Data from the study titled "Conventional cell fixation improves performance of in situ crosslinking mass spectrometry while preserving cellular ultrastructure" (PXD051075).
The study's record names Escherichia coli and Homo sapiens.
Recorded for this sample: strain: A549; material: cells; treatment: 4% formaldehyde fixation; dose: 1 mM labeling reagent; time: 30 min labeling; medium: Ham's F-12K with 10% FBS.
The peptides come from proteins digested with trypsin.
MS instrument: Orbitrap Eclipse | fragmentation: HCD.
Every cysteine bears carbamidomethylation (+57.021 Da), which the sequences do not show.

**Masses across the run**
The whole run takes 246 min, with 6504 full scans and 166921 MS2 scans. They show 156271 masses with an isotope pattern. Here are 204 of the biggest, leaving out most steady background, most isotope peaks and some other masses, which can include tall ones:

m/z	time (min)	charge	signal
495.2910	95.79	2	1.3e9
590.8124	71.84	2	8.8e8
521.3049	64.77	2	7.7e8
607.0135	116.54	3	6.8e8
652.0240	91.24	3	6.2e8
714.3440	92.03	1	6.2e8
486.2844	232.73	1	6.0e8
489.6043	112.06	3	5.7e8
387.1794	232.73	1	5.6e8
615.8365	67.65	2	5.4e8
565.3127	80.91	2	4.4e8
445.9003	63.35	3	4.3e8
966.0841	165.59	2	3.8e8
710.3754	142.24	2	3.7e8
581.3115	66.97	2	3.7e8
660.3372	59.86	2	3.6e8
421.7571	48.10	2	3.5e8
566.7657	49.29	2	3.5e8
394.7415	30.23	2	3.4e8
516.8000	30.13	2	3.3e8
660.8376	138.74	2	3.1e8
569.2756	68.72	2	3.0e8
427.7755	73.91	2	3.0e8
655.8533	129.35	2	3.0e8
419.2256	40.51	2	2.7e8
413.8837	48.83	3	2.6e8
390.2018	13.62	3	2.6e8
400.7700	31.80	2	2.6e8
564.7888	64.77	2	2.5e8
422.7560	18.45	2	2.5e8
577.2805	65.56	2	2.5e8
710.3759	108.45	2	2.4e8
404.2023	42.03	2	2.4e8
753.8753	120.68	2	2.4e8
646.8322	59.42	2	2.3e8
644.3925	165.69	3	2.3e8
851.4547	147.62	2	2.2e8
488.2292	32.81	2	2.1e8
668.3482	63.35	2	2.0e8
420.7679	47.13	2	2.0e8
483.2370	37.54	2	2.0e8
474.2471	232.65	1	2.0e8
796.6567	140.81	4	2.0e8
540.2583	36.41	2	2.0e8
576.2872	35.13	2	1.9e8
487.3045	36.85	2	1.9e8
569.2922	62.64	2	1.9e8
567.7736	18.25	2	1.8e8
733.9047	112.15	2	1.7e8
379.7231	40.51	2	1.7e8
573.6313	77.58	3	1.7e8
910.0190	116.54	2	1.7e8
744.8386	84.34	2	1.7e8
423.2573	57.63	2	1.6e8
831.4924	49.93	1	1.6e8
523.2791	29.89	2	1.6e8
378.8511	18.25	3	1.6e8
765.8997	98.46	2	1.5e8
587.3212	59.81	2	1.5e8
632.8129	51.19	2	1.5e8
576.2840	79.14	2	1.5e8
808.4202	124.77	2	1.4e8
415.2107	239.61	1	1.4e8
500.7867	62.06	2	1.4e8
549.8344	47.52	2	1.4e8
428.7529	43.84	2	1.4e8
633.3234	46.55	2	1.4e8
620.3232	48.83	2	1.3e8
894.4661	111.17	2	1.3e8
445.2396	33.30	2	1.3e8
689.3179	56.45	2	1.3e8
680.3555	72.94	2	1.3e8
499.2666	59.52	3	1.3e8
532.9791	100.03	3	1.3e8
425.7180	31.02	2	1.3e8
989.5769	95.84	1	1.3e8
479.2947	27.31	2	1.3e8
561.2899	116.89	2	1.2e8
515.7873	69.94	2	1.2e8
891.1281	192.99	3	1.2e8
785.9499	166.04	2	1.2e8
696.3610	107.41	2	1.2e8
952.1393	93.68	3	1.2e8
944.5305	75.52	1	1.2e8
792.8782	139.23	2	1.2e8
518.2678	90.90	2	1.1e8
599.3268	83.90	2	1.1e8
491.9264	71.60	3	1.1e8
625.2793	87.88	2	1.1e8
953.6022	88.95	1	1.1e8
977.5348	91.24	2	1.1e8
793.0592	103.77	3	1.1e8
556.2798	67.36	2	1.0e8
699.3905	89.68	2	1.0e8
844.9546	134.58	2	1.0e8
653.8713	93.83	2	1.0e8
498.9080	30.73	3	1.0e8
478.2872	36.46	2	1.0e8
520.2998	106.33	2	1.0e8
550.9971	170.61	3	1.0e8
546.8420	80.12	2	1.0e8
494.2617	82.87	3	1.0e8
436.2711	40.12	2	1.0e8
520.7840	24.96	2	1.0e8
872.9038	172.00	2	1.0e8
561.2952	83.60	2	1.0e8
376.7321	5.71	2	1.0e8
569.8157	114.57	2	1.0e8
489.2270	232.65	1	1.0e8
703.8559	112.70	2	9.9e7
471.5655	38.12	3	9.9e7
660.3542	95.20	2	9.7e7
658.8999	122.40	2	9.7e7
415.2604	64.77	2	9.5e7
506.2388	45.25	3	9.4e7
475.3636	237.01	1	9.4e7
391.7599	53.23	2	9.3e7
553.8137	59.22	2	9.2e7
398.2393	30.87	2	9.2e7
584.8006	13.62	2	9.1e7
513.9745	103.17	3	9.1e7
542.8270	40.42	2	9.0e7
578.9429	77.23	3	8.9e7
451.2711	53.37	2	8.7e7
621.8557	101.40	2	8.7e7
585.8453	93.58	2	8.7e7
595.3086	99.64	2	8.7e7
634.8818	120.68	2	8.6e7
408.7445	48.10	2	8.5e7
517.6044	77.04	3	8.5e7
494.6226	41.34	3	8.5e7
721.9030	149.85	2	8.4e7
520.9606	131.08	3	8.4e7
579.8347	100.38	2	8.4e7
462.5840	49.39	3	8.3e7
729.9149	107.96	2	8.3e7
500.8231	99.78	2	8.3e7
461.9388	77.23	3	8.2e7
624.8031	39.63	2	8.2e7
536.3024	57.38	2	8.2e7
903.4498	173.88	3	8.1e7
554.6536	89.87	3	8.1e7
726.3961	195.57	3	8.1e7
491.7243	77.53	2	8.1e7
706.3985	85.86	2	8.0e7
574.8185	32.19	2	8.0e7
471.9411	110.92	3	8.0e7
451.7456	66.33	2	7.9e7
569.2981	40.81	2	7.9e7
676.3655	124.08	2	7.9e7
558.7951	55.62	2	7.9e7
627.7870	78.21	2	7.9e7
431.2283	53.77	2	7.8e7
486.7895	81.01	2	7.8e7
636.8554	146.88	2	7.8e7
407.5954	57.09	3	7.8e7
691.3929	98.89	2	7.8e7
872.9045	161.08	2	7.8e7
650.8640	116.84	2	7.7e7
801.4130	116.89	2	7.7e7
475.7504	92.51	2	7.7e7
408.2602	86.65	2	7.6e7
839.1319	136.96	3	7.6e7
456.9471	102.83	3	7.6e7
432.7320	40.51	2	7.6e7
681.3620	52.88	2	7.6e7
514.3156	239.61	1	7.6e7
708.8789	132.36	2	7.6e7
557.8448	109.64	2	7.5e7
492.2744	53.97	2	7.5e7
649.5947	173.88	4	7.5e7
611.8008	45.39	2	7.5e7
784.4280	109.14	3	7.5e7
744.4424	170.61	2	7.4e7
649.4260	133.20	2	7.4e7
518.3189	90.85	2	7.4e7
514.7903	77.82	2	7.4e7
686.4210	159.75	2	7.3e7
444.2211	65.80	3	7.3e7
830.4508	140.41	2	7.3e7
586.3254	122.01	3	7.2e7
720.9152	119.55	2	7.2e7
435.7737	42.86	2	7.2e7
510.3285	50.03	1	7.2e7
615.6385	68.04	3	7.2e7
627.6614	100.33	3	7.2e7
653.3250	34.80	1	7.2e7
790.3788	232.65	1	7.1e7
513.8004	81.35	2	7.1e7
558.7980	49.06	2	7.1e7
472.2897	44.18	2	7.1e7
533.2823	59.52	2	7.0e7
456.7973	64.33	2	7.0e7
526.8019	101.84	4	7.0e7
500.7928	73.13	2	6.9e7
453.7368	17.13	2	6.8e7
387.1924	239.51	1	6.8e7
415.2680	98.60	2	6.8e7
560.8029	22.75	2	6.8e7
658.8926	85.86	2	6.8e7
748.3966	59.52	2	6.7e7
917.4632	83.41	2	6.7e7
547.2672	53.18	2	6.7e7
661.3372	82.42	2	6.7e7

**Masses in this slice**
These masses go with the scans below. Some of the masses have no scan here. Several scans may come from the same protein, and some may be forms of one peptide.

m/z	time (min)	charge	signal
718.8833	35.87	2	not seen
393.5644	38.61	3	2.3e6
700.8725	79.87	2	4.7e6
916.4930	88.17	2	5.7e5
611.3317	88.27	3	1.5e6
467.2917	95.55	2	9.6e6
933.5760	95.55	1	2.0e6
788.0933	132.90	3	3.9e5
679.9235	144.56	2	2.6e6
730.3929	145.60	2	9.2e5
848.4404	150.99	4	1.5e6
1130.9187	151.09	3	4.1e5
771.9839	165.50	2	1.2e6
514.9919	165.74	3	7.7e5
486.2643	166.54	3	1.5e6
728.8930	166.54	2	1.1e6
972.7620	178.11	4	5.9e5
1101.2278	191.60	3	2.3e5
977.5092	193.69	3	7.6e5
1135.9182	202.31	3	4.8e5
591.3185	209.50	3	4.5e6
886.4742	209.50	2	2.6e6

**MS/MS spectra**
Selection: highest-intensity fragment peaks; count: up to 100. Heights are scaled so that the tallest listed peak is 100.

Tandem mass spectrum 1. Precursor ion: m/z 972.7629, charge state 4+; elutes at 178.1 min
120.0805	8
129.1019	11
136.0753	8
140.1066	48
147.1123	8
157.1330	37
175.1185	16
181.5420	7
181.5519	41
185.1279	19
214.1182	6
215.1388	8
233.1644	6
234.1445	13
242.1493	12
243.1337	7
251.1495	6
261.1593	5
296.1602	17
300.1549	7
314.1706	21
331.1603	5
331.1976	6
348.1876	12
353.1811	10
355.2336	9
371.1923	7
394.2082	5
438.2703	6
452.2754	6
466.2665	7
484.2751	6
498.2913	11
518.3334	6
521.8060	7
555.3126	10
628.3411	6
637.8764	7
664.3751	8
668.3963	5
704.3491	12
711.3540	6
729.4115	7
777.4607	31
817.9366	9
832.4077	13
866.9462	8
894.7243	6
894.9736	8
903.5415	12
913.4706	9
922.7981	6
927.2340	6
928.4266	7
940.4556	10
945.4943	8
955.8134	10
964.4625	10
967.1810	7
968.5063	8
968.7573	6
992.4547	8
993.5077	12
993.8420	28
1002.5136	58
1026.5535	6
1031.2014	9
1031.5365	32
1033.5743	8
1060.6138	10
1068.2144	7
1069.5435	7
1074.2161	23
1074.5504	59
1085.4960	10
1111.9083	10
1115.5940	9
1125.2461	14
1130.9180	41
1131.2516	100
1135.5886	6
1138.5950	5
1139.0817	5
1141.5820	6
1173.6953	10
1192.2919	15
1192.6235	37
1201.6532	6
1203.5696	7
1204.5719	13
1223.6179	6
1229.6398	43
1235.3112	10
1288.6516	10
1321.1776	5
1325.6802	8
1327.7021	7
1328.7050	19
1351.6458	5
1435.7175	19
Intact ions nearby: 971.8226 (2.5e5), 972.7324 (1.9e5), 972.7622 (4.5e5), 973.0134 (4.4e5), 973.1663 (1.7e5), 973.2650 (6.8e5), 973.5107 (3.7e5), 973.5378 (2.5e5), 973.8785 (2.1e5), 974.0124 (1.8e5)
Suggested sequence: ALEK[Propionyl]GIEILTDMSRPVELSDRETLLNSATTSLNSK
Confidence: low, 40%
Other possibilities: nothing close
Peak labels: 1131.2516 (y31+++ isotope), 1074.5504 (y29+++ isotope), 1130.9180 (y31+++), 1192.6235 (y32+++ isotope), 157.1330 (a2+), 993.8420 (y27+++ isotope), 1074.2161 (y29+++), 314.1706 (b3+), 185.1279 (b2+), 296.1602 (b3-H2O+), 1192.2919 (y32+++), 234.1445 (y2+), 993.5077 (y27+++), 348.1876 (y3+), 129.1019 (y1-H2O+), 498.2913 (b4+), 955.8134 (y26+++), 555.3126 (b5+), 1111.9083 (y30+++), 1235.3112 (y33+++), 353.1811 (int(EK[Propionyl]G-H2O)), 817.9366 (y15++), 355.2336 (int(K[Propionyl]GI)), 1031.2014 (y28+++), 866.9462 (y16-NH3++), 147.1123 (y1+), 968.5063 (precursor-NH3++++), 300.1549 (int(GIE)), 371.1923 (int(EK[Propionyl]G)), 484.2751 (int(LEK[Propionyl]G)), 1026.5535 (b18++), 1135.5886 (y11+), 968.7573 (precursor-NH3++++ isotope), 668.3963 (b6+), 331.1603 (y3-NH3+)

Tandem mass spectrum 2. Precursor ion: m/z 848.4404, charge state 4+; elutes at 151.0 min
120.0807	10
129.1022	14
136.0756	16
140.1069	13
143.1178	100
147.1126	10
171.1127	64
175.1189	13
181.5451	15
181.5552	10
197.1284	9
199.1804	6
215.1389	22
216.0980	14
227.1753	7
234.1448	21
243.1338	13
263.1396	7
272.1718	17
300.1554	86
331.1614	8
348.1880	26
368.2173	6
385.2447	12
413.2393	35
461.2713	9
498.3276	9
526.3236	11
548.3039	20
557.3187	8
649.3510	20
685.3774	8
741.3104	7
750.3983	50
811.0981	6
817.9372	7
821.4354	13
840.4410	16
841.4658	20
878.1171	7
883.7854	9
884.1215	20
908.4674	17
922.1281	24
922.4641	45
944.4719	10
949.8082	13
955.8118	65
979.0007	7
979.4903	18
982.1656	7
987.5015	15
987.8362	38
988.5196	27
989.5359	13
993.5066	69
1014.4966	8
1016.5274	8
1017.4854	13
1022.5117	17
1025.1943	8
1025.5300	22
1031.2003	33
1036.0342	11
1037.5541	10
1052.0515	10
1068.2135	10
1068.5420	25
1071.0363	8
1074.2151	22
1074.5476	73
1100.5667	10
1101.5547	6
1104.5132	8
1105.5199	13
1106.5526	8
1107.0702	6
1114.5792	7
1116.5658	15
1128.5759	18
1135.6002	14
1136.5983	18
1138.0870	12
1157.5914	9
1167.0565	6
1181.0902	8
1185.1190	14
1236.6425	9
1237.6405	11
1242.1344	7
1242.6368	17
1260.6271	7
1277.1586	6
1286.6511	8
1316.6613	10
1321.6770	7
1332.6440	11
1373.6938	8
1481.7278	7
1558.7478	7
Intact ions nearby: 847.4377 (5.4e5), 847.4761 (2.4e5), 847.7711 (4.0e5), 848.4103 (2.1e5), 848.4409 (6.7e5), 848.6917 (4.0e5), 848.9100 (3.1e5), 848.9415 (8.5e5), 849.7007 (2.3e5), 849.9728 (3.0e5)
Suggested sequence: GIEILTDMSRPVELSDRETLLNSATTSLNSK
Confidence: very high, 99%
Other possibilities: nothing close
Peak labels: 143.1178 (a2+), 300.1554 (b3+), 1074.5476 (y29+++ isotope), 993.5066 (y27+++), 955.8118 (y26+++), 171.1127 (b2+), 750.3983 (y7+), 922.4641 (y25+++ isotope), 413.2393 (b4+), 1031.2003 (y28+++), 348.1880 (y3+), 922.1281 (y25+++), 215.1389 (int(LT)), 1074.2151 (y29+++), 234.1448 (y2+), 649.3510 (y6+), 548.3039 (y5+), 884.1215 (y24+++ isotope), 1128.5759 (b20++), 1136.5983 (y11+ isotope), 908.4674 (y9+), 1242.6368 (b22++ isotope), 1022.5117 (y10+), 1116.5658 (b10+), 1135.6002 (y11+), 1185.1190 (b21++), 129.1022 (y1-H2O+), 243.1338 (int(IE)), 821.4354 (y8+), 385.2447 (a4+), 1138.0870 (y21++), 526.3236 (b5+), 1316.6613 (y24-NH3++), 147.1126 (y1+), 883.7854 (y24+++), 498.3276 (a5+), 197.1284 (int(PV)), 461.2713 (y4+), 331.1614 (y3-NH3+), 1373.6938 (y25-H2O++), 1242.1344 (b22++), 817.9372 (y15++), 227.1753 (int(IL)), 199.1804 (int(IL-CO)), 811.0981 (y22+++)

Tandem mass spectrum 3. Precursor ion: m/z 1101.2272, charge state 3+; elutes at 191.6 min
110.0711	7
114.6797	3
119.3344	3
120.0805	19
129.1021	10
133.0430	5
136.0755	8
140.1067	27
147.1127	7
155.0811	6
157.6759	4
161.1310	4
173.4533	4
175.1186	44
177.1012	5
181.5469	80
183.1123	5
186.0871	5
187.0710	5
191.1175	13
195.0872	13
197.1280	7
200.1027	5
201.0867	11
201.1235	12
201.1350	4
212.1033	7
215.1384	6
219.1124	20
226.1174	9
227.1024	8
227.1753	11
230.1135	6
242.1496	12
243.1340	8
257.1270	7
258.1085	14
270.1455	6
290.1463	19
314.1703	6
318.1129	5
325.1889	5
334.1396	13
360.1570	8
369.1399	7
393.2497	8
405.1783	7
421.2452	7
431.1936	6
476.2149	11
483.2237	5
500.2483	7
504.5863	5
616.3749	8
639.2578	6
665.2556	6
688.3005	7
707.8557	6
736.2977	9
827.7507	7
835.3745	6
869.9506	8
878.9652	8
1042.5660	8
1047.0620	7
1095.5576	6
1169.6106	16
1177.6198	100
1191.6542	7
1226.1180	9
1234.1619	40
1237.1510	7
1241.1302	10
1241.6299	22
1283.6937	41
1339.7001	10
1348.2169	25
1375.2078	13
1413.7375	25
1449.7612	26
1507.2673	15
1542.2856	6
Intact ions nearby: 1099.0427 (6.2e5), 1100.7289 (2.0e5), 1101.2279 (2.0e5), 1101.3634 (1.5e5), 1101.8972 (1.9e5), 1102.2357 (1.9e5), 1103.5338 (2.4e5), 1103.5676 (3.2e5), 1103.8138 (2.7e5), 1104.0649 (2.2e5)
Suggested sequence: AFADAMEVIPSTLAENAGLNPISTVTELRN[Deamidated]R
Confidence: moderate, 70%
Other possibilities: AFADAMEVIPSTLAEN[Deamidated]AGLNPISTVTELRNR (very low, 10%); AFADAMEVIPSTLAENAGLN[Deamidated]PISTVTELRNR (very low, 5%)
The site of the modification is ambiguous.
Peak labels for the first candidate: 1177.6198 (y22++), 175.1186 (y1+), 1283.6937 (y24++), 1234.1619 (y23++), 1348.2169 (y25++), 1413.7375 (y26++), 219.1124 (b2+), 290.1463 (b3+), 120.0805 (F immonium), 258.1085 (int(ADA)), 334.1396 (int(FAD)), 191.1175 (a2+), 242.1496 (int(AGL)), 201.1235 (int(IS)), 201.0867 (int(AE)), 476.2149 (b5+), 1339.7001 (y25-NH3++), 736.2977 (b7+), 243.1340 (int(EL)), 360.1570 (int(MEV)), 869.9506 (y16-NH3++), 212.1033 (int(NP)), 405.1783 (b4+), 197.1280 (int(TL-H2O)), 431.1936 (int(AMEV)), 1542.2856 (y29++), 314.1703 (int(LAE)), 1095.5576 (precursor-NH3+++), 215.1384 (int(TL)), 835.3745 (b8+), 318.1129 (int(DAM)), 183.1123 (int(IS-H2O)), 325.1889 (int(LNP)), 186.0871 (int(NA)), 187.0710 (int(AD))

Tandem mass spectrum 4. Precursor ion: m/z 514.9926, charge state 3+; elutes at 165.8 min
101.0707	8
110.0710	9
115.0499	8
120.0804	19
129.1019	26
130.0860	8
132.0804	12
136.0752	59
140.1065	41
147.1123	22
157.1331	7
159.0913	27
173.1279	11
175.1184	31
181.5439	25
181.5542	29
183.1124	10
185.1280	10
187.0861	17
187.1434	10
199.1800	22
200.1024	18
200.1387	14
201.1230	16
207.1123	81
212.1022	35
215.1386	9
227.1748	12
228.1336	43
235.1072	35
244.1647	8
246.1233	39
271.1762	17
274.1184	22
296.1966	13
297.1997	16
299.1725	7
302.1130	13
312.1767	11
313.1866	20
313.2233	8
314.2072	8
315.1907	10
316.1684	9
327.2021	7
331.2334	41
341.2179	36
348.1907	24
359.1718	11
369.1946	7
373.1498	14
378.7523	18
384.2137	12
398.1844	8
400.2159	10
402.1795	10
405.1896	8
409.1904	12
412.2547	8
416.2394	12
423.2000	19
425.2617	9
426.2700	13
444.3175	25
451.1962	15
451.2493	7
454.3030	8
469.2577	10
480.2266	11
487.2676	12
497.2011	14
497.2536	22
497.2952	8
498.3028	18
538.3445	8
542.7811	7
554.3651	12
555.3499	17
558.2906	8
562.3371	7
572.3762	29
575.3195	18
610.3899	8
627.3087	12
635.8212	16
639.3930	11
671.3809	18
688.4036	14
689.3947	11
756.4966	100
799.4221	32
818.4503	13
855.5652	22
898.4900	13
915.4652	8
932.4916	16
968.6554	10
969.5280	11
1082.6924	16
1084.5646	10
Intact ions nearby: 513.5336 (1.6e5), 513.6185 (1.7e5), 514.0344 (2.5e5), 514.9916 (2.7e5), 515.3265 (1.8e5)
Suggested sequence: AYILNLVK[Propionyl]QIK[Propionyl]K
Confidence: high, 90%
Other possibilities: nothing close
Peak labels: 756.4966 (y5+), 207.1123 (a2+), 136.0752 (Y immonium), 331.2334 (y2+), 341.2179 (int(ILN)), 235.1072 (b2+), 572.3762 (y4+), 129.1019 (y1-H2O+), 444.3175 (y3+), 348.1907 (b3+), 147.1123 (y1+), 855.5652 (y6+), 378.7523 (y5++), 575.3195 (b5+), 671.3809 (b6-NH3+), 555.3499 (y4-NH3+), 1082.6924 (y8+), 688.4036 (b6+), 426.2700 (int(K[Propionyl]QI)), 554.3651 (y4-H2O+), 968.6554 (y7+), 610.3899 (int(K[Propionyl]QIK[Propionyl])), 101.0707 (Q immonium), 130.0860 (y1-NH3+), 412.2547 (int(VK[Propionyl]Q)), 558.2906 (b5-NH3+), 454.3030 (int(ILNL)), 313.2233 (y2-H2O+), 314.2072 (y2-NH3+), 327.2021 (int(NLV))

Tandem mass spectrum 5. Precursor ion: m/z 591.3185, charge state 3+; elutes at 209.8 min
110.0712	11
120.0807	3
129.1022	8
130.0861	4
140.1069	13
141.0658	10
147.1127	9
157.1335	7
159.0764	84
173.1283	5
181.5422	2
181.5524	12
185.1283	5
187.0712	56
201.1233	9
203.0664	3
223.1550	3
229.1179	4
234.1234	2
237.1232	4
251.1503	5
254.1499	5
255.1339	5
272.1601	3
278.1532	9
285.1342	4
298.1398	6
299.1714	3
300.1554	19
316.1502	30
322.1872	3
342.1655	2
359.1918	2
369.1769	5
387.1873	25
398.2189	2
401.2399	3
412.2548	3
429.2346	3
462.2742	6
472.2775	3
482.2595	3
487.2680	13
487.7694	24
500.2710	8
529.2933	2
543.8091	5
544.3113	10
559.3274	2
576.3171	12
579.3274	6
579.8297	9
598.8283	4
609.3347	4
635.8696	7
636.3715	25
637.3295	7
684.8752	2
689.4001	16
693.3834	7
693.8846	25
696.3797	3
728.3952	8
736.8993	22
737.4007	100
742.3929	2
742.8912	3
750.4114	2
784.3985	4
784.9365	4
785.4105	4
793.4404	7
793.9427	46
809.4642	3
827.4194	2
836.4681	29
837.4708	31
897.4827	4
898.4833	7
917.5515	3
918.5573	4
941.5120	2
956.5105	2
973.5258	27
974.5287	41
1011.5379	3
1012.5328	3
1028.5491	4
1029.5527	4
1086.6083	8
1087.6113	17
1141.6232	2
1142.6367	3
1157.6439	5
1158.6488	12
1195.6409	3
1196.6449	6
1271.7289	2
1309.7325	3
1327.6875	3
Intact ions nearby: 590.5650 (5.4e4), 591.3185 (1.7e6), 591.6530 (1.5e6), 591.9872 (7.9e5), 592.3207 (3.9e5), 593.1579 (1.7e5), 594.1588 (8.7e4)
Suggested sequence: DALSDLALHFLNK[Propionyl]MK
Confidence: high, 90%
Other possibilities: nothing close
Peak labels: 159.0764 (a2+), 187.0712 (b2+), 837.4708 (y6+ isotope), 316.1502 (int(LSD)), 836.4681 (y6+), 973.5258 (y7+), 387.1873 (b4+), 736.8993 (y12++), 300.1554 (b3+), 689.4001 (y5+), 487.2680 (y7++), 576.3171 (y4+), 110.0712 (H immonium), 201.1233 (int(LS)), 147.1127 (y1+), 278.1532 (y2+), 1086.6083 (y8+), 129.1022 (y1-H2O+), 693.3834 (y11++), 157.1335 (int(AL-CO)), 793.4404 (y13++), 635.8696 (y10++), 298.1398 (int(LSD-H2O)), 462.2742 (y3+), 579.3274 (y9++), 185.1283 (int(AL)), 369.1769 (b4-H2O+), 1157.6439 (y9+), 251.1503 (int(LH)), 173.1283 (int(LS-CO)), 543.8091 (y8++), 130.0861 (y1-NH3+), 229.1179 (int(DL)), 285.1342 (int(HF)), 203.0664 (int(SD)), 272.1601 (a3+), 120.0807 (F immonium), 299.1714 (int(NK[Propionyl])), 322.1872 (int(ALH)), 429.2346 (int(LSDL)), 223.1550 (int(LH-CO)), 412.2548 (int(LNK[Propionyl])), 359.1918 (a4+), 398.2189 (int(LHF)), 684.8752 (y11-NH3++), 559.3274 (int(FLNK[Propionyl])), 529.2933 (y13+++)

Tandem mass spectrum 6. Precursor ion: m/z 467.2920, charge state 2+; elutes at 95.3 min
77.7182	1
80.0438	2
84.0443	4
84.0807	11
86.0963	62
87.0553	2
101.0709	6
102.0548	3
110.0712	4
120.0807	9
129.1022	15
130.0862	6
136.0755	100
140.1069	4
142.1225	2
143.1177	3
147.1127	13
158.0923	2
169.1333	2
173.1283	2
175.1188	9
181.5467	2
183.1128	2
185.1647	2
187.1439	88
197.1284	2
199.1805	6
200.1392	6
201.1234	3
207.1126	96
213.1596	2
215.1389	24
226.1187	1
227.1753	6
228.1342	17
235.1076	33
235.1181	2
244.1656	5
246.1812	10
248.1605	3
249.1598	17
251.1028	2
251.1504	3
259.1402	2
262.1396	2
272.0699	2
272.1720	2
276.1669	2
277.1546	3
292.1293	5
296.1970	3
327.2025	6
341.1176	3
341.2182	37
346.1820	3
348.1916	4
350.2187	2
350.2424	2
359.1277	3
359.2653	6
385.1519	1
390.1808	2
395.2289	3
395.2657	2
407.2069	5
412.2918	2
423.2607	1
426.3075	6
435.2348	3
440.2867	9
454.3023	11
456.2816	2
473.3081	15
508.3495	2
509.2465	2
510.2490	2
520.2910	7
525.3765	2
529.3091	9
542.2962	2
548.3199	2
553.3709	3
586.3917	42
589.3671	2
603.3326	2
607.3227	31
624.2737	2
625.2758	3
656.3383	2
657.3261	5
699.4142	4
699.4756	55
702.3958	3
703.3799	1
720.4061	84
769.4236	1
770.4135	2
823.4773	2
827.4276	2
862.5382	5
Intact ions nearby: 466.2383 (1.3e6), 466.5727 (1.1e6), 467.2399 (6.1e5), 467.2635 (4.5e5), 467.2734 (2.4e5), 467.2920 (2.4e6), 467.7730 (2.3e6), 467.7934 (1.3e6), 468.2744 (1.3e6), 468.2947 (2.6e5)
Against scan 4, this peptide measures about 609.39 Da lighter. Recurring here: that scan's b2+, b3+ and y1+. Moved by the same mass: that scan's y6+ to 246.1812 (y2+ here), y7+ to 359.2653 (y3+ here), y8+ to 473.3081 (y4+ here).
Suggested sequence: AYILNLVK
Confidence: very high, 99%
Other possibilities: nothing close
Peak labels: 136.0755 (Y immonium), 207.1126 (a2+), 86.0963 (L/I immonium), 699.4756 (y6+), 586.3917 (y5+), 341.2182 (int(ILN)), 235.1076 (b2+), 228.1342 (int(LN)), 249.1598 (int(YI-CO)), 473.3081 (y4+), 129.1022 (y1-H2O+), 147.1127 (y1+), 84.0807 (K-NH3 immonium), 454.3023 (int(ILNL)), 246.1812 (y2+), 440.2867 (int(LNLV)), 199.1805 (int(IL-CO)), 130.0862 (y1-NH3+), 327.2025 (int(NLV)), 359.2653 (y3+), 227.1753 (int(IL)), 200.1392 (int(LN-CO)), 862.5382 (y7+), 348.1916 (b3+), 277.1546 (int(YI)), 456.2816 (y4-NH3+), 87.0553 (N immonium), 350.2424 (y6++), 185.1647 (int(LV-CO)), 213.1596 (int(LV)), 423.2607 (y7-NH3++)
Looks chimeric with: TILSLMTR (2+, m/z 467.77): 175.1188 (y1+), 215.1389 (b2+), 276.1669 (y2+), 407.2069 (y3+), 520.2910 (y4+), 607.3227 (y5+), 720.4061 (y6+)

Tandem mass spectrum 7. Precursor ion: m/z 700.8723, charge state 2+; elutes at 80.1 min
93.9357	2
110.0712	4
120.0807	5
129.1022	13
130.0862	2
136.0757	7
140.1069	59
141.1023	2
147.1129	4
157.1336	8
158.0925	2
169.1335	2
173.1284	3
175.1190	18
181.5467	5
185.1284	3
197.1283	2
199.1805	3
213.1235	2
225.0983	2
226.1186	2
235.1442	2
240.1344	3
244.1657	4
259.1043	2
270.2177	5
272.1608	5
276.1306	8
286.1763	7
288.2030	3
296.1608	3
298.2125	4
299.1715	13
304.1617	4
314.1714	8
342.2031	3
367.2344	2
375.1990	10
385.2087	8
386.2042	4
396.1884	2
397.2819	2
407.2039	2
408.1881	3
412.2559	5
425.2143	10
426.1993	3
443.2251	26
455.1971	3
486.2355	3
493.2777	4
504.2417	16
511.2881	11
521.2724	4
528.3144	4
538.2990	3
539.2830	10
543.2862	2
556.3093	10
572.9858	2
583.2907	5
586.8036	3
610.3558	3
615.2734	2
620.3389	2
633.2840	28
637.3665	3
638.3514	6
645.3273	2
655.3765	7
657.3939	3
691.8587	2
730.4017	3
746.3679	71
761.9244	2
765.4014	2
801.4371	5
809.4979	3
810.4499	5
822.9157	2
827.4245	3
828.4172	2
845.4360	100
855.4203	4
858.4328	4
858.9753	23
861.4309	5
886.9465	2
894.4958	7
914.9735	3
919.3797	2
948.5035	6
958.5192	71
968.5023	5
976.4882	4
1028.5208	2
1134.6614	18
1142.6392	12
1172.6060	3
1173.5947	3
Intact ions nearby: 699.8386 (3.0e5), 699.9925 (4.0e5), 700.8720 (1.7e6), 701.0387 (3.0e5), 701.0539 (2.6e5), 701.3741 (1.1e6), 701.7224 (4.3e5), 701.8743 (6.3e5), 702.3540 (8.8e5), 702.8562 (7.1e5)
Suggested sequence: GSNK[Propionyl]LVIEEAER
Confidence: high, 90%
Other possibilities: nothing close
Peak labels: 845.4360 (y7+), 746.3679 (y6+), 958.5192 (y8+), 633.2840 (y5+), 443.2251 (b4+), 175.1190 (y1+), 504.2417 (y4+), 299.1715 (int(NK[Propionyl])), 1142.6392 (y9+), 539.2830 (b5-NH3+), 425.2143 (b4-H2O+), 375.1990 (y3+), 556.3093 (b5+), 655.3765 (b6+), 638.3514 (b6-NH3+), 412.2559 (int(NK[Propionyl]L)), 270.2177 (int(K[Propionyl]L-CO)), 304.1617 (y2+), 386.2042 (int(SNK[Propionyl])), 298.2125 (int(K[Propionyl]L)), 528.3144 (a5+), 538.2990 (b5-H2O+), 637.3665 (b6-H2O+), 426.1993 (b4-NH3+), 486.2355 (y4-H2O+), 342.2031 (int(VIE)), 827.4245 (y7-H2O+), 615.2734 (y5-H2O+), 259.1043 (b3+), 158.0925 (y1-NH3+), 397.2819 (int(K[Propionyl]LV)), 828.4172 (y7-NH3+), 620.3389 (y10-NH3++)

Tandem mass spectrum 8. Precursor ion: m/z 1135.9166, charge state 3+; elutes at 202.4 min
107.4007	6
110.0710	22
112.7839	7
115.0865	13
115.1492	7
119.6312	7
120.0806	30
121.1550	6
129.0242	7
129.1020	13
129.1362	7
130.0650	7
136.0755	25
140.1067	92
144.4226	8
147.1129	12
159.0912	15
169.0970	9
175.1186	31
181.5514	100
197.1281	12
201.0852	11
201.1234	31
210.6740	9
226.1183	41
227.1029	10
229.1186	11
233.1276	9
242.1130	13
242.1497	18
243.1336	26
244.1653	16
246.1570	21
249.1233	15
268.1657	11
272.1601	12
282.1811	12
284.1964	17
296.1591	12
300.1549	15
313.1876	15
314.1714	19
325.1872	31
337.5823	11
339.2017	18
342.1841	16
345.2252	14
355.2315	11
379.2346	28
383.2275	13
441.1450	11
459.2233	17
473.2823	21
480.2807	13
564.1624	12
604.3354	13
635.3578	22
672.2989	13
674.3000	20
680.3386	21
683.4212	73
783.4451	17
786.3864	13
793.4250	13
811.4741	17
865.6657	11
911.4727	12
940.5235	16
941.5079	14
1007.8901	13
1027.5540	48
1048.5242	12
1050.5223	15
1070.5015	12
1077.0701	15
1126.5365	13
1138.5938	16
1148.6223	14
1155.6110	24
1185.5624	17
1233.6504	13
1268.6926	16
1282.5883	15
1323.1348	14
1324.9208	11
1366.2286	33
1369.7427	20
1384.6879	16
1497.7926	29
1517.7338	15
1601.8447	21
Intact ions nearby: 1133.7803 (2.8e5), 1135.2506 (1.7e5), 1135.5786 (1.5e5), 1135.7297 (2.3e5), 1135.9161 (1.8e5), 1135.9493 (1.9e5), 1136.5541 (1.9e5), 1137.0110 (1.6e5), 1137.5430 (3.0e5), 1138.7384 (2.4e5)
Suggested sequence: ESDTGLAPPALWDLAADK[Propionyl]QTLQSEQPLQVAR at M+1
Confidence: low, 40%
Other possibilities: nothing close
Peak labels: 683.4212 (y6+), 1027.5540 (y9+), 1366.2286 (y24++), 175.1186 (y1+), 1497.7926 (y13+), 379.2346 (int(LAPP)), 1155.6110 (y10+), 246.1570 (y2+), 680.3386 (int(PPALWD)), 473.2823 (y4+), 1369.7427 (y12+), 674.3000 (b7+), 242.1497 (int(GLA)), 339.2017 (int(QPL)), 811.4741 (y7+), 1138.5938 (y10-NH3+), 1268.6926 (y11+), 940.5235 (y8+), 300.1549 (int(DLA)), 159.0912 (W immonium), 345.2252 (y3+), 1233.6504 (y21++), 282.1811 (int(LAP)), 272.1601 (int(TGL))

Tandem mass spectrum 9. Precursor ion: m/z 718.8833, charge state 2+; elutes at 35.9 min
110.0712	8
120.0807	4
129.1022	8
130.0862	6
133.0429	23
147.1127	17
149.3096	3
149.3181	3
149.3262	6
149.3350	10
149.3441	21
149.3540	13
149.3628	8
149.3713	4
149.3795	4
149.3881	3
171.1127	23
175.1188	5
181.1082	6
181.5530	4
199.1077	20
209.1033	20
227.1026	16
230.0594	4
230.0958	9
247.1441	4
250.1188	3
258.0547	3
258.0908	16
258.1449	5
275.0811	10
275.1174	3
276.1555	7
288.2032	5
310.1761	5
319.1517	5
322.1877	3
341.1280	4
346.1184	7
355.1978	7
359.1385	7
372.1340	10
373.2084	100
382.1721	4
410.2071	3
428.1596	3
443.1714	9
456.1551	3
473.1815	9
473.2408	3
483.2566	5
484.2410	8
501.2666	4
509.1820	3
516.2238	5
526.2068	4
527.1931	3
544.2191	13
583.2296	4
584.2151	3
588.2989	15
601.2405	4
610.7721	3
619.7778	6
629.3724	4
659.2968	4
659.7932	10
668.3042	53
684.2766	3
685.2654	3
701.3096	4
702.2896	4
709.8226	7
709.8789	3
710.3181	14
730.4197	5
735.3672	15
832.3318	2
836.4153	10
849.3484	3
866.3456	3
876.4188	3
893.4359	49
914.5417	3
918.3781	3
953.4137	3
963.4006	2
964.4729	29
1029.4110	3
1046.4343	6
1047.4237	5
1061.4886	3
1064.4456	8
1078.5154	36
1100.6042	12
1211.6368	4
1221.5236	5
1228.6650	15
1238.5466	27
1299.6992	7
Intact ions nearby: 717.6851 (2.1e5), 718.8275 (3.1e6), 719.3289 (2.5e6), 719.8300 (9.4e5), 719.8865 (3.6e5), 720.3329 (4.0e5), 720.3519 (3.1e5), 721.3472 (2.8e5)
Suggested sequence: HAQGEK[Propionyl]TAGINVR
Confidence: low, 40%
Other possibilities: nothing close
Peak labels: 209.1033 (b2+), 1228.6650 (y11+), 1100.6042 (y10+), 110.0712 (H immonium), 1299.6992 (y12+), 181.1082 (a2+), 319.1517 (b3-H2O+), 730.4197 (y7+), 175.1188 (y1+), 1211.6368 (y11-NH3+), 629.3724 (y6+), 914.5417 (y8+), 709.8789 (precursor-H2O++)

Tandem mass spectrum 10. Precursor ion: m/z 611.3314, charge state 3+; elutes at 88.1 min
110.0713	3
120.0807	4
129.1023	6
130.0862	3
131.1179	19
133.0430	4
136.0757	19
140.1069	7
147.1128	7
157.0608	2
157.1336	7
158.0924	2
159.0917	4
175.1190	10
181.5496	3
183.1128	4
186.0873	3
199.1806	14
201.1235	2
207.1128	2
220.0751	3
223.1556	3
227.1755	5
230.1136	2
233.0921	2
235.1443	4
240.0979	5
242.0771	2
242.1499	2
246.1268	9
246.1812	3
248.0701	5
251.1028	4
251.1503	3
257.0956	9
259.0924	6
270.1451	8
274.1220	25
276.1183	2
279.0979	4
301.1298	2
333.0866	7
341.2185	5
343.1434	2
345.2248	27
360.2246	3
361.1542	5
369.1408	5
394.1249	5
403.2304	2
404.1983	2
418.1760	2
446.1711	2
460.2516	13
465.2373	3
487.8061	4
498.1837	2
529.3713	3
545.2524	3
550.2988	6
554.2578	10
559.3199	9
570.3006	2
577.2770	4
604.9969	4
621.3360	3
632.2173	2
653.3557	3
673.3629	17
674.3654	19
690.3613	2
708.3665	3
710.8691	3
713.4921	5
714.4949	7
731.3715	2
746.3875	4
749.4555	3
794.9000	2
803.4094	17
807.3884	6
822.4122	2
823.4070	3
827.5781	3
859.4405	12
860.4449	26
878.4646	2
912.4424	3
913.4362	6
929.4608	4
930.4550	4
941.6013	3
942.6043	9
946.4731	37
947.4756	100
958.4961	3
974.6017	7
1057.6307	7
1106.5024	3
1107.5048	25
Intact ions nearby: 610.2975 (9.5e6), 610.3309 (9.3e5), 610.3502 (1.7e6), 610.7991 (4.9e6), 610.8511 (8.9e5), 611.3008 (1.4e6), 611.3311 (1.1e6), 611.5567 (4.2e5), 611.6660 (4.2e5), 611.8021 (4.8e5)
Suggested sequence: IINADSEDPKYIINVK
Confidence: high, 90%
Other possibilities: nothing close
Peak labels: 136.0757 (Y immonium), 803.4094 (y14++), 199.1806 (a2+), 147.1128 (y1+), 974.6017 (y8+), 129.1023 (y1-H2O+), 341.2185 (b3+), 227.1755 (b2+), 487.8061 (y8++), 746.3875 (y13++), 246.1812 (y2+), 749.4555 (y6+), 710.8691 (y12++), 653.3557 (y11++), 130.0862 (y1-NH3+), 360.2246 (y3+), 794.9000 (y14-NH3++)
Looks chimeric with: ICSWNVDGLR (2+, m/z 610.30): 175.1190 (y1+), 274.1220 (b2+), 345.2248 (y3+), 361.1542 (b3+), 460.2516 (y4+), 559.3199 (y5+), 673.3629 (y6+), 859.4405 (y7+), 946.4731 (y8+), 1106.5024 (y9+)

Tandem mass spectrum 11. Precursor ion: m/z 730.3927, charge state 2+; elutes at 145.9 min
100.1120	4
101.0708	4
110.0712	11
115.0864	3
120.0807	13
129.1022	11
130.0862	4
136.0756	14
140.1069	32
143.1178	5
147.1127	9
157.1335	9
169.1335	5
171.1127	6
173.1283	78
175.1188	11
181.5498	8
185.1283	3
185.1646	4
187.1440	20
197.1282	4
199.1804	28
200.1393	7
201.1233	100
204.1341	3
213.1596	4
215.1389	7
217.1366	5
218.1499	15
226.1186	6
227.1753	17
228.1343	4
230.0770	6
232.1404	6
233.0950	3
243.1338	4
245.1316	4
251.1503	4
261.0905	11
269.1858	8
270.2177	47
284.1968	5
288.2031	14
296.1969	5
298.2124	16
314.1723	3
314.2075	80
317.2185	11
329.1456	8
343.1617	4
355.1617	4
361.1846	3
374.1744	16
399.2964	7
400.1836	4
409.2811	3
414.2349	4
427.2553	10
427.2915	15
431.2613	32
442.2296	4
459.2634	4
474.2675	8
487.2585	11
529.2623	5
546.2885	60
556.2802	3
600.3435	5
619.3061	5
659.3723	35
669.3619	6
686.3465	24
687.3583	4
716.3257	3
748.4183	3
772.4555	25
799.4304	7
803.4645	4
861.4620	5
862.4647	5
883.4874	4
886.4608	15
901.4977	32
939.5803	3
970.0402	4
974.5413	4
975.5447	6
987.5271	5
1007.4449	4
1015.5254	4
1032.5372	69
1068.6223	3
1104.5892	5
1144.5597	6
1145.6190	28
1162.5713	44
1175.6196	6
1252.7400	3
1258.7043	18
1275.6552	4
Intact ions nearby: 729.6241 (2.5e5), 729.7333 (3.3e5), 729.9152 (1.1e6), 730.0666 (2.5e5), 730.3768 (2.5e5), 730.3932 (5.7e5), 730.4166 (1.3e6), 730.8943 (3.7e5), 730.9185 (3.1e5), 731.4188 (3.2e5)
Suggested sequence: K[Propionyl]IEFSLPDLEGR
Confidence: high, 90%
Other possibilities: nothing close
Peak labels: 270.2177 (a2+), 1162.5713 (y10+), 686.3465 (y6+), 298.2124 (b2+), 886.4608 (y8+), 120.0807 (F immonium), 175.1188 (y1+), 427.2553 (b3+), 157.1335 (a1+), 474.2675 (y4+), 799.4304 (y7+), 1144.5597 (y10-H2O+), 232.1404 (y2+), 1275.6552 (y11+), 1015.5254 (y9-H2O+), 361.1846 (y3+)

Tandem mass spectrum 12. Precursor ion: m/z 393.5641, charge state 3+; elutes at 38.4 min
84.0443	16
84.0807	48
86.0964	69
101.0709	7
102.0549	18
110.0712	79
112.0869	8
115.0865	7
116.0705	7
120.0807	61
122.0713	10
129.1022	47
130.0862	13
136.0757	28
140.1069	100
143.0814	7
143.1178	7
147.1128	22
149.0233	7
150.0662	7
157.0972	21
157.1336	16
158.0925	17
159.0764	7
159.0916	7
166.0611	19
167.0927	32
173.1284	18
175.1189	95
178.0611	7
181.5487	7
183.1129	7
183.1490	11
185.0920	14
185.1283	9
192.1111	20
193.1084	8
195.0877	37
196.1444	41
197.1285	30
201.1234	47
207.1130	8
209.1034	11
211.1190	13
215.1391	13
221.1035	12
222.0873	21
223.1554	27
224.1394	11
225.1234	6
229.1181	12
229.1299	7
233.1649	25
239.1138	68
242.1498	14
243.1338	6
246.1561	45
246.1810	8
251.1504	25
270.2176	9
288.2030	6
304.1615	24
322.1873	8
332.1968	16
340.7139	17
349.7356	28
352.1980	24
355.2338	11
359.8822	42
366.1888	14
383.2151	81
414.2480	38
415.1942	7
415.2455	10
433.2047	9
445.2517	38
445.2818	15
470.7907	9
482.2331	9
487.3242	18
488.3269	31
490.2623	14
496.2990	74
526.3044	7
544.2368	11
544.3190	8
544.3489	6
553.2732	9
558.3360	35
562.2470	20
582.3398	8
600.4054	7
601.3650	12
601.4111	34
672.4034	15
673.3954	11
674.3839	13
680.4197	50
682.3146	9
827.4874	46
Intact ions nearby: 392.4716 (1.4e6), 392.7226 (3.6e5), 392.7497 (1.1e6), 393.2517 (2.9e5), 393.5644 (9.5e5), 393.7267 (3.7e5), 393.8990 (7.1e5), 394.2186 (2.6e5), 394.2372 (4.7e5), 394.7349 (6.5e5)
Suggested sequence: THIFK[Propionyl]IHAR
Confidence: high, 90%
Other possibilities: nothing close
Peak labels: 175.1189 (y1+), 383.2151 (y3+), 110.0712 (H immonium), 496.2990 (y4+), 86.0964 (L/I immonium), 239.1138 (b2+), 120.0807 (F immonium), 680.4197 (y5+), 827.4874 (y6+), 246.1561 (y2+), 359.8822 (y8+++), 414.2480 (y6++), 352.1980 (b3+), 192.1111 (y3++), 158.0925 (y1-NH3+), 340.7139 (y5++), 332.1968 (y5-NH3++), 445.2818 (int(IFK[Propionyl])), 366.1888 (y3-NH3+), 211.1190 (a2+), 221.1035 (b2-H2O+), 470.7907 (y7++), 112.0869 (R-NH3 immonium), 322.1873 (int(IHA)), 582.3398 (int(HIFK[Propionyl])), 229.1299 (y2-NH3+)

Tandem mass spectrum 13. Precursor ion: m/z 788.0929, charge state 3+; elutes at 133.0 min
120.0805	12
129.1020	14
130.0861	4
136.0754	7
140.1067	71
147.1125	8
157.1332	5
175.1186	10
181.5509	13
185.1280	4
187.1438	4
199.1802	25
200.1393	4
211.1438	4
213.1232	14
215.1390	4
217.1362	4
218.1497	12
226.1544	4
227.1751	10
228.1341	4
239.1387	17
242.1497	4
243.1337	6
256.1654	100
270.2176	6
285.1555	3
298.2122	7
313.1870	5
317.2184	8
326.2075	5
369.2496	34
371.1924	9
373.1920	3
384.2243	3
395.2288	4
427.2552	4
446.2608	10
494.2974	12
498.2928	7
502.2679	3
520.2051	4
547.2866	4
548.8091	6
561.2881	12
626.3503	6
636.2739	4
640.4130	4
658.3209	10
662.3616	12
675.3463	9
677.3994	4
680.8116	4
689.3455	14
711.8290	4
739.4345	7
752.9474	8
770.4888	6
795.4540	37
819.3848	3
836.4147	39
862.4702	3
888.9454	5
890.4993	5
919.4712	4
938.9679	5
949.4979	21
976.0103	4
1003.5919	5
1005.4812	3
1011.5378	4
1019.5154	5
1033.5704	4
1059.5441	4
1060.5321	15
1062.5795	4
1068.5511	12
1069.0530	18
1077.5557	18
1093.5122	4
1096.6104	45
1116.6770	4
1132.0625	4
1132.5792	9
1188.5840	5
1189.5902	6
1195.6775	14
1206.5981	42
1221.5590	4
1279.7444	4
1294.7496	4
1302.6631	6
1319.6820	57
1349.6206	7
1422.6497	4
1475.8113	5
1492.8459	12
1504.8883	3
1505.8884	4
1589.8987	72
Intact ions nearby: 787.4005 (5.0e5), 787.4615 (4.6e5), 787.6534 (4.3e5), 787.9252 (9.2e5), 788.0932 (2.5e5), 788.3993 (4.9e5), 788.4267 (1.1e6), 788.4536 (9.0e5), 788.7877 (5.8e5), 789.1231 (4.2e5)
Suggested sequence: IINADSEDPKYIINVK[Propionyl]QFAK
Confidence: very low, 35%
Other possibilities: nothing close
Peak labels: 199.1802 (a2+), 1069.0530 (y18++ isotope), 129.1020 (y1-H2O+), 218.1497 (y2+), 1068.5511 (y18++), 120.0805 (F immonium), 227.1751 (b2+), 147.1125 (y1+), 752.9474 (y12++), 136.0754 (Y immonium), 1003.5919 (y8+), 1011.5378 (y17++), 677.3994 (y5+), 1279.7444 (y10+), 976.0103 (y16++), 1059.5441 (y18-H2O++), 1116.6770 (y9+), 395.2288 (b4-NH3+), 130.0861 (y1-NH3+), 1505.8884 (y12+ isotope), 200.1393 (y2-H2O+), 1504.8883 (y12+)

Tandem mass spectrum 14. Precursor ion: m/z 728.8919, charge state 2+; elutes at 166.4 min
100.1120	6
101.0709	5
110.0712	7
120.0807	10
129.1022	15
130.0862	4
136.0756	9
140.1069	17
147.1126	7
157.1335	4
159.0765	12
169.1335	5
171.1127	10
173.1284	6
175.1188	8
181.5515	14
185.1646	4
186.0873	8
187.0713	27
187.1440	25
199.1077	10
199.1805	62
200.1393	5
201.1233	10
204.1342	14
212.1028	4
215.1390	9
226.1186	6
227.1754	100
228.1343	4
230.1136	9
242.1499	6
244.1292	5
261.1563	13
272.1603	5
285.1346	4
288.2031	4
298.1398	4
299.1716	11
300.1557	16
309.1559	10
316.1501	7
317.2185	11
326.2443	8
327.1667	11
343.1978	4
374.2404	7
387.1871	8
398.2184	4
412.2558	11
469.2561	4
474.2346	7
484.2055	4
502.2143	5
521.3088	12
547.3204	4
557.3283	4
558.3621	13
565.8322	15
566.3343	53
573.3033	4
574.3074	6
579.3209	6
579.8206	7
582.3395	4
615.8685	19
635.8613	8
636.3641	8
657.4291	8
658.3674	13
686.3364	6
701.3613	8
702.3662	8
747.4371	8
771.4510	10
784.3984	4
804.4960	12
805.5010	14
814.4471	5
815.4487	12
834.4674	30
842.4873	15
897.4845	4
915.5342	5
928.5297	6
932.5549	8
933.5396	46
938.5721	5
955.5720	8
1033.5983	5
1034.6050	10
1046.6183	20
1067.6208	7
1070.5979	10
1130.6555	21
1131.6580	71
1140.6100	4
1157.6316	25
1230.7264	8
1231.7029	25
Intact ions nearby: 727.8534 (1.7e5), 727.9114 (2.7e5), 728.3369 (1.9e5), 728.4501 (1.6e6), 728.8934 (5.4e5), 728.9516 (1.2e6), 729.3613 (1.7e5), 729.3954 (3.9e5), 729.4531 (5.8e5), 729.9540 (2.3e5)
Relative to scan 5, this peptide measures about 315.16 Da lighter. Shared peaks include scan 5's b2+, b3+, b4+ and y1+. Shifted by that mass: scan 5's y4+ to 261.1563 (y2+ here), y5+ to 374.2404 (y3+ here), y6+ to 521.3088 (y4+ here), y7+ to 658.3674 (y5+ here), y8+ to 771.4510 (y6+ here).
Suggested sequence: DALSDLALHFLNK
Confidence: very high, 99%
Other possibilities: nothing close
Peak labels: 187.0713 (b2+), 1157.6316 (y10+), 300.1557 (b3+), 129.1022 (y1-H2O+), 842.4873 (y7+), 658.3674 (y5+), 261.1563 (y2+), 521.3088 (y4+), 159.0765 (a2+), 1070.5979 (y9+), 771.4510 (y6+), 120.0807 (F immonium), 636.3641 (y11++ isotope), 387.1871 (b4+), 955.5720 (y8+), 635.8613 (y11++), 147.1126 (y1+), 579.8206 (y10++ isotope), 110.0712 (H immonium), 316.1501 (int(LSD)), 374.2404 (y3+), 579.3209 (y10++), 686.3364 (b7+), 244.1292 (y2-NH3+), 502.2143 (b5+), 272.1603 (a3+), 130.0862 (y1-NH3+), 469.2561 (int(ALHF)), 298.1398 (int(LSD-H2O)), 398.2184 (int(LHF)), 484.2055 (b5-H2O+), 1140.6100 (y10-NH3+)
Looks chimeric with: ILVPTQFVGAIIGK (2+, m/z 728.45): 204.1342 (y2+), 227.1754 (b2+), 317.2185 (y3+), 326.2443 (b3+), 558.3621 (y6+), 657.4291 (y7+), 804.4960 (y8+), 932.5549 (y9+), 1033.5983 (y10+), 1130.6555 (y11+)

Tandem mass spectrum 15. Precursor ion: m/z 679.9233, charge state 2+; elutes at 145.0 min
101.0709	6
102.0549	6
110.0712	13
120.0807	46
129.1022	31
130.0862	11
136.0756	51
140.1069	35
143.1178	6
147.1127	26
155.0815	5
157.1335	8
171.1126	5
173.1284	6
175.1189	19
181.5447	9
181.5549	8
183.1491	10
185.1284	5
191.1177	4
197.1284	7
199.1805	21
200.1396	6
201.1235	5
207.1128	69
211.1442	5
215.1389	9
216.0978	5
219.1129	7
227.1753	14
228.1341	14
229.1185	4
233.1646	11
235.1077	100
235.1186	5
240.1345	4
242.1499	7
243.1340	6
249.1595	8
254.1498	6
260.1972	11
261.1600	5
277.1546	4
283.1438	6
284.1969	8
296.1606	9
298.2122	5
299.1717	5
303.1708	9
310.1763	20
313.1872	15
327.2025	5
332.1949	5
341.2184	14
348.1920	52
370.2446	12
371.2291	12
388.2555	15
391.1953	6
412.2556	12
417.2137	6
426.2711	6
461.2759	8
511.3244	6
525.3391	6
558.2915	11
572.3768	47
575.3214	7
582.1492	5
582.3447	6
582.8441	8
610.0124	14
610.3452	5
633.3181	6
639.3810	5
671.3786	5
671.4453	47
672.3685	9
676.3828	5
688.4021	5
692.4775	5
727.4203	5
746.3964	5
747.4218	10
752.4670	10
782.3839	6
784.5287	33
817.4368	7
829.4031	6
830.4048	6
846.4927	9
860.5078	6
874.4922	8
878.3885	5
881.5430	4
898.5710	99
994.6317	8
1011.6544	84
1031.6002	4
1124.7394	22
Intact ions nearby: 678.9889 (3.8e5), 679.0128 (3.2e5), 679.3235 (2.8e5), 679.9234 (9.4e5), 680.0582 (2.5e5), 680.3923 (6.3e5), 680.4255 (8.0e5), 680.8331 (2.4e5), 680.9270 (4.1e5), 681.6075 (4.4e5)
Relative to scan 4, this peptide measures about 184.12 Da lighter. Recurring here: scan 4's b2+, b3+, b5+, b6+ and y1+. Moved by the same mass: scan 4's y3+ to 260.1972 (y2+ here), y4+ to 388.2555 (y3+ here), y5+ to 572.3768 (y4+ here), y6+ to 671.4453 (y5+ here), y7+ to 784.5287 (y6+ here).
Suggested sequence: AYILNLVK[Propionyl]QIK
Confidence: high, 90%
Other possibilities: nothing close
Peak labels: 235.1077 (b2+), 898.5710 (y7+), 1011.6544 (y8+), 207.1128 (a2+), 348.1920 (b3+), 136.0756 (Y immonium), 671.4453 (y5+), 572.3768 (y4+), 784.5287 (y6+), 129.1022 (y1-H2O+), 147.1127 (y1+), 1124.7394 (y9+), 199.1805 (int(IL-CO)), 313.1872 (int(K[Propionyl]Q)), 388.2555 (y3+), 341.2184 (int(ILN)), 228.1341 (int(LN)), 227.1753 (int(IL)), 412.2556 (int(VK[Propionyl]Q)), 370.2446 (y3-H2O+), 371.2291 (y3-NH3+), 260.1972 (y2+), 130.0862 (y1-NH3+), 558.2915 (b5-NH3+), 284.1969 (int(VK[Propionyl])), 461.2759 (b4+), 249.1595 (int(YI-CO)), 994.6317 (y8-NH3+), 242.1499 (int(QI)), 575.3214 (b5+), 511.3244 (int(NLVK[Propionyl])), 200.1396 (int(LN-CO)), 101.0709 (Q immonium), 525.3391 (int(LVK[Propionyl]Q)), 426.2711 (int(K[Propionyl]QI)), 327.2025 (int(NLV)), 688.4021 (b6+), 671.3786 (b6-NH3+), 277.1546 (int(YI)), 881.5430 (y7-NH3+)

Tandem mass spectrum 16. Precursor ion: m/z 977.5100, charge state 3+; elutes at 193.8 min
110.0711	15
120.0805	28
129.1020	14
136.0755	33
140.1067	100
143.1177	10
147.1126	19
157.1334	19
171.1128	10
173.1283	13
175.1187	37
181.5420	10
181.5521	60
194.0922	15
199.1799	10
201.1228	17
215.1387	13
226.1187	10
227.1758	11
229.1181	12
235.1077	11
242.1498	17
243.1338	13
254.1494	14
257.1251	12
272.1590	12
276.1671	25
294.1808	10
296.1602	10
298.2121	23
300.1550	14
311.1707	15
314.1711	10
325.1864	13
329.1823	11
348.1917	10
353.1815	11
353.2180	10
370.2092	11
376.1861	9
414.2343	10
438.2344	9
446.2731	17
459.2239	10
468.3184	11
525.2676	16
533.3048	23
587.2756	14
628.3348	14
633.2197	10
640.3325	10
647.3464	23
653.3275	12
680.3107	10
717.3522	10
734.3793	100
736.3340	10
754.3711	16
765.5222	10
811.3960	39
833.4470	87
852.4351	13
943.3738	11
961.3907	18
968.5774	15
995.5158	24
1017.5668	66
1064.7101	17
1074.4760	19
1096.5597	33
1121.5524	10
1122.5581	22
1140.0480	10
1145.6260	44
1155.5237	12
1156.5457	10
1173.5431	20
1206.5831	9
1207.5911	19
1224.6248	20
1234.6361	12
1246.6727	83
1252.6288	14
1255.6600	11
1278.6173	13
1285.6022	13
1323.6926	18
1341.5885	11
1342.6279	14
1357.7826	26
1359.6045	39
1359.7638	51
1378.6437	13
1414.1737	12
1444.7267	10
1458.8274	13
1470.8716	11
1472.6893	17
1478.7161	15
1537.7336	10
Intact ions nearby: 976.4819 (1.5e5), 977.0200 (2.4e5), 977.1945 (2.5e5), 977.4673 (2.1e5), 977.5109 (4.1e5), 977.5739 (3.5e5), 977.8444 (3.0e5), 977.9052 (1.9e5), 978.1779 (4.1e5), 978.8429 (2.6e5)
Suggested sequence: LGGTIDDCELVEGLVLTQK[Propionyl]VSNSGITR
Confidence: high, 90%
Other possibilities: nothing close
Peak labels: 734.3793 (y7+), 833.4470 (y8+), 1246.6727 (y11+), 1017.5668 (y9+), 1359.7638 (y12+), 1145.6260 (y10+), 1359.6045 (b13+), 175.1187 (y1+), 276.1671 (y2+), 647.3464 (y6+), 533.3048 (y5+), 1173.5431 (b11+), 1074.4760 (b10+), 961.3907 (b9+), 446.2731 (y4+), 1472.6893 (b14+), 311.1707 (b4-H2O+), 254.1494 (int(GTI-H2O)), 300.1550 (int(EGL)), 1458.8274 (y13+), 272.1590 (int(GTI)), 1155.5237 (b11-H2O+), 329.1823 (b4+), 1341.5885 (b13-H2O+), 943.3738 (b9-H2O+), 717.3522 (y7-NH3+), 171.1128 (b2+), 414.2343 (int(TQK[Propionyl])), 143.1177 (a2+)

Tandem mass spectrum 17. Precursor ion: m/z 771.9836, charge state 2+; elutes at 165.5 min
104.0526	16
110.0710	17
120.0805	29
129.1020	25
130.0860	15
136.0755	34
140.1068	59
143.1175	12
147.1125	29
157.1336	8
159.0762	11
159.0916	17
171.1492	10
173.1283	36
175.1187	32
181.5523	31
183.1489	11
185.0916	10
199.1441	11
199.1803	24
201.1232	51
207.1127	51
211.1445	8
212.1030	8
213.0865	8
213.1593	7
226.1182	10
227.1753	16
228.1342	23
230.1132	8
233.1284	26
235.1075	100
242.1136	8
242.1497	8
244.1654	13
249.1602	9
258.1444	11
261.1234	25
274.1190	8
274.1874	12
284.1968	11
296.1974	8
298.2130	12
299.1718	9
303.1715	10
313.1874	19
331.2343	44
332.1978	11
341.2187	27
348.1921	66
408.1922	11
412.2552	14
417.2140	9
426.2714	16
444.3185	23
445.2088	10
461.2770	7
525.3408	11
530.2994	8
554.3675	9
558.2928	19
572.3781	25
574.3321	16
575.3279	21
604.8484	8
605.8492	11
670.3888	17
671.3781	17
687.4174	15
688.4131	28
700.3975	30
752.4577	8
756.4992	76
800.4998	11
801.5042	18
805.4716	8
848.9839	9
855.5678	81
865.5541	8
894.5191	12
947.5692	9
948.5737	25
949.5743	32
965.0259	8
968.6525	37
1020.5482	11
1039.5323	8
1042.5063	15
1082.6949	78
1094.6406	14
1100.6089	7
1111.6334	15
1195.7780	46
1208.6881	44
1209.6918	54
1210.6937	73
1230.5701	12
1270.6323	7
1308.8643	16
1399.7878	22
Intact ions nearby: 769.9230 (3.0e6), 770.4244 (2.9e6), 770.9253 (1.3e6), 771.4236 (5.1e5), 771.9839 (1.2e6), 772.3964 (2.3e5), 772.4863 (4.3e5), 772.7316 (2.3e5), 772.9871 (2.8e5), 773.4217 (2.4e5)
The same neutral mass as scan 4, at another charge and at about the same time. Recurring here: scan 4's y1+, y2+, y3+, y4+, y5+, y6+, y7+ and y8+.
Suggested sequence: AYILNLVK[Propionyl]QIK[Propionyl]K
Confidence: high, 90%
Other possibilities: nothing close
Peak labels: 235.1075 (b2+), 855.5678 (y6+), 1082.6949 (y8+), 756.4992 (y5+), 348.1921 (b3+), 207.1127 (a2+), 1195.7780 (y9+), 331.2343 (y2+), 968.6525 (y7+), 136.0755 (Y immonium), 147.1125 (y1+), 341.2187 (int(ILN)), 129.1020 (y1-H2O+), 572.3781 (y4+), 444.3185 (y3+), 558.2928 (b5-NH3+), 670.3888 (b6-H2O+), 671.3781 (b6-NH3+), 426.2714 (int(K[Propionyl]QI)), 1308.8643 (y10+), 130.0860 (y1-NH3+), 412.2552 (int(VK[Propionyl]Q)), 525.3408 (int(LVK[Propionyl]Q)), 554.3675 (y4-H2O+), 461.2770 (b4+)

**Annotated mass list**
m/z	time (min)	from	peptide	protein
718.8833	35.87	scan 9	HAQGEK[Propionyl]TAGINVR (only a guess)	CCT4, if the peptide is right
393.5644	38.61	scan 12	THIFK[Propionyl]IHAR	PSMC2
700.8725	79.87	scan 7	GSNK[Propionyl]LVIEEAER	CCT4
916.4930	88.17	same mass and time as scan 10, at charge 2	IINADSEDPKYIINVK	PSMC2
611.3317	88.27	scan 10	IINADSEDPKYIINVK	PSMC2
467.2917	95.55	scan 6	AYILNLVK	CCT4
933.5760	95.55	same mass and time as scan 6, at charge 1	AYILNLVK	CCT4
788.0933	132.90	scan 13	IINADSEDPKYIINVK[Propionyl]QFAK (only a guess)	PSMC2, if the peptide is right
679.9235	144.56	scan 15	AYILNLVK[Propionyl]QIK	CCT4
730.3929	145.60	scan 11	K[Propionyl]IEFSLPDLEGR	PSMC2
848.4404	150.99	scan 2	GIEILTDMSRPVELSDRETLLNSATTSLNSK	CCT4
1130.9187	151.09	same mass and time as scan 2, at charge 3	GIEILTDMSRPVELSDRETLLNSATTSLNSK	CCT4
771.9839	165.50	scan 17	AYILNLVK[Propionyl]QIK[Propionyl]K	CCT4
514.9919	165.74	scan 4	AYILNLVK[Propionyl]QIK[Propionyl]K	CCT4
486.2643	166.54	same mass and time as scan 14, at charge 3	DALSDLALHFLNK	CCT4
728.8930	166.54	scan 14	DALSDLALHFLNK	CCT4
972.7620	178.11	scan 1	ALEK[Propionyl]GIEILTDMSRPVELSDRETLLNSATTSLNSK (only a guess)	CCT4, if the peptide is right
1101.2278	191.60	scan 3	AFADAMEVIPSTLAENAGLNPISTVTELRN[Deamidated]R (site uncertain)	CCT4
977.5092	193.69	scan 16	LGGTIDDCELVEGLVLTQK[Propionyl]VSNSGITR	CCT4
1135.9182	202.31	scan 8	ESDTGLAPPALWDLAADK[Propionyl]QTLQSEQPLQVAR at M+1 (only a guess)	PSMC2, if the peptide is right
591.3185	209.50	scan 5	DALSDLALHFLNK[Propionyl]MK	CCT4
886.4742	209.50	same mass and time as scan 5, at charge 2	DALSDLALHFLNK[Propionyl]MK	CCT4

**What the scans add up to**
- Scans 2, 3, 4, 5, 6, 7, 14, 15, 16 and 17: 9 peptides of T-complex protein 1 subunit delta (CCT4, P50991). These scans cover residues 144-174, 214-240, 281-292, 307-321, 392-403 and 453-483 of its 539 residues. Scans 1 and 9 may belong here too.
- Scans 10, 11 and 12: 3 peptides of 26S proteasome regulatory subunit 7 (PSMC2, P35998). These scans cover residues 101-116 and 340-360 of its 433 residues. Scans 8 and 13 may belong here too.